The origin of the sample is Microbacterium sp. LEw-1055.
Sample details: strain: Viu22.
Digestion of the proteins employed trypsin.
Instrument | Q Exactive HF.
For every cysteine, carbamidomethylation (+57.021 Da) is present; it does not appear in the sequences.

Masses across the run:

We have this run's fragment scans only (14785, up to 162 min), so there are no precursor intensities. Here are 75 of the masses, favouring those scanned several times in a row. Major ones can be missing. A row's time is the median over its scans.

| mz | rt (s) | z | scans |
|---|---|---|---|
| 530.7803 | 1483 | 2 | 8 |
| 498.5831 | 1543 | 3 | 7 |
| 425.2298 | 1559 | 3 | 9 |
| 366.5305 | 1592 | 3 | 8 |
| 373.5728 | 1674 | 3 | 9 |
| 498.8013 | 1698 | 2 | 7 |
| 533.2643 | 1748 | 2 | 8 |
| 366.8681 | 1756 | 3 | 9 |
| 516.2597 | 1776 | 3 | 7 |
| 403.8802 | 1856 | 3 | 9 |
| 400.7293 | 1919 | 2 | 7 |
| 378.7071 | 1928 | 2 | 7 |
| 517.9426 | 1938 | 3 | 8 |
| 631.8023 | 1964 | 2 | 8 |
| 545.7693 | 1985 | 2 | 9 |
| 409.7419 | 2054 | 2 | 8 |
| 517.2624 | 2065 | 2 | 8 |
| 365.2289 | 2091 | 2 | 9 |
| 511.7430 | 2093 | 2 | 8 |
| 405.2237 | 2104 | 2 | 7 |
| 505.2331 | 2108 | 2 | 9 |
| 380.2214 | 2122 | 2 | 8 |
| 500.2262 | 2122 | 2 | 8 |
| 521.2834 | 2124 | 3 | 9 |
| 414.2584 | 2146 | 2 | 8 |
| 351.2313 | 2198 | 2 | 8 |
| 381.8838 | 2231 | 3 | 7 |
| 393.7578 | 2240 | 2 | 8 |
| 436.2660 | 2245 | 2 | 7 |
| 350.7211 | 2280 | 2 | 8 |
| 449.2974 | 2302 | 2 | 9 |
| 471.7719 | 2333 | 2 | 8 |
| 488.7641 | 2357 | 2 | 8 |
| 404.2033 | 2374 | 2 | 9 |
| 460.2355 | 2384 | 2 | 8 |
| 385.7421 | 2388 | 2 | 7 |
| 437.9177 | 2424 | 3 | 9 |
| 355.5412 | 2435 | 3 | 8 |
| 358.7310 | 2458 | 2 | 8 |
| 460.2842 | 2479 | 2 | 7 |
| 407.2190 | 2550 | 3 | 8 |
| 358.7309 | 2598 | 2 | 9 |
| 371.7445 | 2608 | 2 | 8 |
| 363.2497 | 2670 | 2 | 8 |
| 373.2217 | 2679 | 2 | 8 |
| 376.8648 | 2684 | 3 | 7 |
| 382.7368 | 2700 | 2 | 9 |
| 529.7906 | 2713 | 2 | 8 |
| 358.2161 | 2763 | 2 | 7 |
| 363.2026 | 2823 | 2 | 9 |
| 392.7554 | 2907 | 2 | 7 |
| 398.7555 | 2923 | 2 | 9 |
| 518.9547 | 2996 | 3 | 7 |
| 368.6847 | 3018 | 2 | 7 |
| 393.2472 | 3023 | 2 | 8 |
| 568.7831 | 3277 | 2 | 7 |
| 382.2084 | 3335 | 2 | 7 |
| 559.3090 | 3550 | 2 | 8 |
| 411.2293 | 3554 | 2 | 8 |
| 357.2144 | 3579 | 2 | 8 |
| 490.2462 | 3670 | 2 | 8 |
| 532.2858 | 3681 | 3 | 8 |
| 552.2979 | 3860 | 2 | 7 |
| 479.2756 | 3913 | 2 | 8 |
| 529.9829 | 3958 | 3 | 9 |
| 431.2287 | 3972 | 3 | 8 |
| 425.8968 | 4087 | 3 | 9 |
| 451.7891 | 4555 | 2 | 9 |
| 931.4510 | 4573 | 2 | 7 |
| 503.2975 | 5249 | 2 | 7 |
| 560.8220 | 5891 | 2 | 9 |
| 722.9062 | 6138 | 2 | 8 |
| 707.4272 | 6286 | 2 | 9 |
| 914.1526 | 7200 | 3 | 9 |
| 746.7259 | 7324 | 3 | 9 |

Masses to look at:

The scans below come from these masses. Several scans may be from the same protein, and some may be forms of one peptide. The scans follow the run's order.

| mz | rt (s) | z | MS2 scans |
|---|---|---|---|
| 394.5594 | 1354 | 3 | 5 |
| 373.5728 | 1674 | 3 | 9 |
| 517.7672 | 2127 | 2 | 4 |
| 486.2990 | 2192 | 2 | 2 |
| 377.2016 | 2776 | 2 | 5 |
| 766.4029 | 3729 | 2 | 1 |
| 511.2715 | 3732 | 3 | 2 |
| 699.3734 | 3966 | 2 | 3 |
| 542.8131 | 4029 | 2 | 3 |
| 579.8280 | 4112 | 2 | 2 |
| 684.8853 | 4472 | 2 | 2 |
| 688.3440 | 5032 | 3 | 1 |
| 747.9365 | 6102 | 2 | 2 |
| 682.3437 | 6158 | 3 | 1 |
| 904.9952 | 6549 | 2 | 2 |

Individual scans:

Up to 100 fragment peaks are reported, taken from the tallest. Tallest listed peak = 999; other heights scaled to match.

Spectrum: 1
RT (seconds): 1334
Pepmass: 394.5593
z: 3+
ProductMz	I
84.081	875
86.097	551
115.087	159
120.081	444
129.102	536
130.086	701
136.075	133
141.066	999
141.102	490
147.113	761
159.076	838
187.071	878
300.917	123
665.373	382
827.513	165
Best candidate: ADAPASRPGVLK
Posterior probability: 0.90
Peak labels: 84.081 is imm(K-NH3) | 86.097 is imm(L/I) | 129.102 is y(1)-H2O | 130.086 is y(1)-NH3 | 147.113 is y(1) | 159.076 is a(2) | 187.071 is b(2) | 827.513 is y(8)

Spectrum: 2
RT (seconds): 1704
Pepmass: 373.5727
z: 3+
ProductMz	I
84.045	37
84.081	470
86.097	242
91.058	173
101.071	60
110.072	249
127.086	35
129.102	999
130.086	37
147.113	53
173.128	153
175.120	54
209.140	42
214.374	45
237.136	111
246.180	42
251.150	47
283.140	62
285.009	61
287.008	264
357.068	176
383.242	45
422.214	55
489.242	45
Best candidate: unknown

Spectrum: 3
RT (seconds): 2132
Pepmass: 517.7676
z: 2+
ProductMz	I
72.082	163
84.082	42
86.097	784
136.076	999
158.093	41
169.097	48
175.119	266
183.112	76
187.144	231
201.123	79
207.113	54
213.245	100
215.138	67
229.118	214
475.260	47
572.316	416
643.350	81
Best candidate: LDYAPAGATR
Posterior probability: 0.99
Peak labels: 86.097 is imm(L/I) | 136.076 is imm(Y) | 158.093 is y(1)-NH3 | 169.097 is internal AP | 175.119 is y(1) | 201.123 is a(2) | 229.118 is b(2) | 475.260 is y(5) | 572.316 is y(6) | 643.350 is y(7)

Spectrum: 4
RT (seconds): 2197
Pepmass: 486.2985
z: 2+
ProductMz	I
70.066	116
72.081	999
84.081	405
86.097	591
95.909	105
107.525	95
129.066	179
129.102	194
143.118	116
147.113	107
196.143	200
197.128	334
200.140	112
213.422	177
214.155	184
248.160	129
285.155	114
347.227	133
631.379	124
Best candidate: QIVANVVTK
Posterior probability: 0.99
Peak labels: 72.081 is imm(V) | 84.081 is imm(K-NH3) | 86.097 is imm(L/I) | 129.102 is y(1)-H2O | 147.113 is y(1) | 214.155 is a(2) | 248.160 is y(2) | 285.155 is internal VAN | 347.227 is y(3) | 631.379 is y(6)

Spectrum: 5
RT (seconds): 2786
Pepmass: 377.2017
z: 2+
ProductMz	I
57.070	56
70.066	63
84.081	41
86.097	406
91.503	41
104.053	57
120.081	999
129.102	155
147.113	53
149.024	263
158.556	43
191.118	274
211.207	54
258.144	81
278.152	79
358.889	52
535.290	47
Best candidate: AFSGLMK
Posterior probability: 0.99
Peak labels: 84.081 is imm(K-NH3) | 86.097 is imm(L/I) | 104.053 is imm(M) | 120.081 is imm(F) | 129.102 is y(1)-H2O | 147.113 is y(1) | 191.118 is a(2) | 258.144 is internal SGL | 278.152 is y(2) | 535.290 is y(5)

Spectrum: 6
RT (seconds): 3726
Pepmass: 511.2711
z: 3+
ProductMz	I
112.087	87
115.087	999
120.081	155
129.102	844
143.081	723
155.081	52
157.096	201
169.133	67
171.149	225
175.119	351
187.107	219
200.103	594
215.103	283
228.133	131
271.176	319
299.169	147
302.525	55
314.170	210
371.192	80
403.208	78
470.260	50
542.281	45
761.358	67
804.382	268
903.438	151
Best candidate: AAGVVDVVFDRGGNR
Posterior probability: 0.90
Peak labels: 112.087 is imm(R-NH3) | 115.087 is a(2) | 120.081 is imm(F) | 129.102 is internal GV-CO | 143.081 is b(2) | 157.096 is internal GV | 175.119 is y(1) | 187.107 is internal VD-CO | 200.103 is b(3) | 215.103 is internal VD | 228.133 is internal AGV | 271.176 is a(4) | 299.169 is b(4) | 314.170 is internal VVD | 371.192 is internal GVVD | 403.208 is y(4) | 542.281 is y(5)-NH3 | 804.382 is y(7)-NH3 | 903.438 is y(8)-NH3

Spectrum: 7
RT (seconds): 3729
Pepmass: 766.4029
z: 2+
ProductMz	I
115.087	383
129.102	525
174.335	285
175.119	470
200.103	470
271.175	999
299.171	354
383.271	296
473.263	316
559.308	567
The same neutral mass as scan 6, in a different charge state and at about the same time. Recurring here: scan 6's b(3), b(4) and y(1).
Best candidate: AAGVVDVVFDRGGNR
Posterior probability: 0.90
Peak labels: 115.087 is a(2) | 175.119 is y(1) | 200.103 is b(3) | 271.175 is a(4) | 299.171 is b(4) | 559.308 is y(5)

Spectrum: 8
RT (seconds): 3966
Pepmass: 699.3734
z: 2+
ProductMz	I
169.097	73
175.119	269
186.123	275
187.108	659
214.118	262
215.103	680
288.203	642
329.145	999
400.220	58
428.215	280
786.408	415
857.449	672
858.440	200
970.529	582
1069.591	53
Best candidate: DVNVIASPAQDIR
Posterior probability: 0.99
Peak labels: 169.097 is internal PA | 175.119 is y(1) | 186.123 is internal VN-CO | 187.108 is a(2) | 214.118 is internal VN | 215.103 is b(2) | 288.203 is y(2) | 329.145 is b(3) | 400.220 is a(4) | 428.215 is b(4) | 786.408 is y(7) | 857.449 is y(8) | 970.529 is y(9) | 1069.591 is y(10)

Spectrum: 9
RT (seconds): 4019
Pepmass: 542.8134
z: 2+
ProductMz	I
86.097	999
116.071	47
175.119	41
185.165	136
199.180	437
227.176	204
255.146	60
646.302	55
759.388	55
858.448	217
Best candidate: IIVIEMNPR
Posterior probability: 0.75
Not ruled out: LIVIEMNPR (0.20)
Peak labels (first sequence): 86.097 is imm(L/I) | 175.119 is y(1) | 199.180 is a(2) | 227.176 is b(2) | 255.146 is y(2)-NH3 | 646.302 is y(5) | 759.388 is y(6) | 858.448 is y(7)

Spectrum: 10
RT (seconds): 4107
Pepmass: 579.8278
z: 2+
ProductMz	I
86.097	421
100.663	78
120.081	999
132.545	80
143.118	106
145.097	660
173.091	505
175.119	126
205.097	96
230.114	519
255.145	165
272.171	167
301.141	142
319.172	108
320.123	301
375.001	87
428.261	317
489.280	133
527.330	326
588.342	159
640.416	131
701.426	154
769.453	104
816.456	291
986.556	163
Best candidate: TAGLDLVAVGSR
Posterior probability: 0.99
Peak labels: 86.097 is imm(L/I) | 145.097 is a(2) | 173.091 is b(2) | 175.119 is y(1) | 230.114 is b(3) | 319.172 is y(3) | 489.280 is y(5) | 588.342 is y(6) | 701.426 is y(7) | 816.456 is y(8) | 986.556 is y(10)
Probable co-eluting peptide: FGDAELVGVPR, charge 2, m/z 580.31; its peaks: 205.097 is b(2) | 272.171 is y(2) | 320.123 is b(3) | 428.261 is y(4) | 527.330 is y(5) | 640.416 is y(6) | 769.453 is y(7)

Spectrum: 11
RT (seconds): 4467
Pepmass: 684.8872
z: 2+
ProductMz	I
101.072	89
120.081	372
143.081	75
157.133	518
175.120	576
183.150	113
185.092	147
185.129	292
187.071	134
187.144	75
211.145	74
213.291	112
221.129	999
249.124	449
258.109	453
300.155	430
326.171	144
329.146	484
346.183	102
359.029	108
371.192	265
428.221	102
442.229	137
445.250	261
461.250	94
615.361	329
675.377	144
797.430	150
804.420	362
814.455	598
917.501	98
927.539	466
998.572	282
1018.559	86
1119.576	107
Best candidate: ALDAAIQAAVVGNR
Posterior probability: 0.90
Peak labels: 101.072 is imm(Q) | 143.081 is internal AA | 157.133 is a(2) | 175.120 is y(1) | 185.129 is b(2) | 187.071 is internal DA | 258.109 is internal DAA | 300.155 is b(3) | 346.183 is y(3) | 371.192 is b(4) | 428.221 is y(4)-NH3 | 442.229 is b(5) | 445.250 is y(4) | 615.361 is y(6) | 797.430 is y(8)-NH3 | 814.455 is y(8) | 927.539 is y(9) | 998.572 is y(10)
Probable co-eluting peptide: TFTTLETLTNAR, charge 2, m/z 684.36; its peaks: 249.124 is b(2) | 461.250 is y(4) | 675.377 is y(6) | 804.420 is y(7) | 917.501 is y(8) | 1018.559 is y(9)

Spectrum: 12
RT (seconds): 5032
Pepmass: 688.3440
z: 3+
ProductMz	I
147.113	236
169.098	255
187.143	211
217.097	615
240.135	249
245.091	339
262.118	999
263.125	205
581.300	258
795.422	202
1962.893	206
Best candidate: FNFEKFPAADTTLTTTMK
Posterior probability: 0.60
Peak labels: 147.113 is y(1) | 169.098 is internal PA | 240.135 is internal PAA | 245.091 is b(2)-NH3 | 262.118 is b(2) | 581.300 is y(5) | 795.422 is y(7)

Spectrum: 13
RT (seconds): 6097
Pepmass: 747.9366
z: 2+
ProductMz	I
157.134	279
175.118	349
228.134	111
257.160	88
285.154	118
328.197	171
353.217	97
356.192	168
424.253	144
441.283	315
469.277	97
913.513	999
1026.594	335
Best candidate: ALGGGILPLSAVVGDR
Posterior probability: 0.90
Peak labels: 157.134 is a(2) | 175.118 is y(1) | 228.134 is internal LGG | 285.154 is internal LGGG | 328.197 is a(5) | 356.192 is b(5) | 441.283 is a(6) | 469.277 is b(6) | 913.513 is y(9) | 1026.594 is y(10)

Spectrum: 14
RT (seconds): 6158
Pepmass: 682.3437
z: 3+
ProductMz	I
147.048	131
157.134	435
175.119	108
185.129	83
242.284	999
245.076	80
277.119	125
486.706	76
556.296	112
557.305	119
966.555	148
Best candidate: ALDEFEVSGMPTVLPFHR
Posterior probability: 0.55
Peak labels: 157.134 is a(2) | 175.119 is y(1) | 185.129 is b(2) | 556.296 is y(4) | 966.555 is y(8)

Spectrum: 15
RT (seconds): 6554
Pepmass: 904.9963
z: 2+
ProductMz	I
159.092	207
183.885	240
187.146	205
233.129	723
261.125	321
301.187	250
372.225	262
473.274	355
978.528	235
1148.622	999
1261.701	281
Best candidate: IGFETLGLQTYLTAGPK
Posterior probability: 0.90
Peak labels: 301.187 is y(3) | 372.225 is y(4) | 473.274 is y(5) | 978.528 is y(9) | 1148.622 is y(11) | 1261.701 is y(12)

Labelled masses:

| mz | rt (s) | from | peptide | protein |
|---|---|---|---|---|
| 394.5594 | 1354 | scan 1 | ADAPASRPGVLK | - |
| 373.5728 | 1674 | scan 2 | unassigned | - |
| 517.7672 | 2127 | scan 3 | LDYAPAGATR | - |
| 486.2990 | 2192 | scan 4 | QIVANVVTK | - |
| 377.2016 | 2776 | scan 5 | AFSGLMK | - |
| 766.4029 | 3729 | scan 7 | AAGVVDVVFDRGGNR | - |
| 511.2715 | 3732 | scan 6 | AAGVVDVVFDRGGNR | - |
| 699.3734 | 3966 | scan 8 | DVNVIASPAQDIR | - |
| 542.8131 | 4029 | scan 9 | IIVIEMNPR (I or L uncertain) | carB |
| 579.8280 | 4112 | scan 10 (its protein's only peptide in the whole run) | TAGLDLVAVGSR | Gfo/Idh/MocA family oxidoreductase (A0ACD4B366) (rests on one peptide) |
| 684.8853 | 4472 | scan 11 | ALDAAIQAAVVGNR | - |
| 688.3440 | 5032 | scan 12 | FNFEKFPAADTTLTTTMK (uncertain) | carB, if the peptide is right |
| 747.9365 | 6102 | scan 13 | ALGGGILPLSAVVGDR | - |
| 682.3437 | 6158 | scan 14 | ALDEFEVSGMPTVLPFHR (uncertain) | - |
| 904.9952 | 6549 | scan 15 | IGFETLGLQTYLTAGPK | - |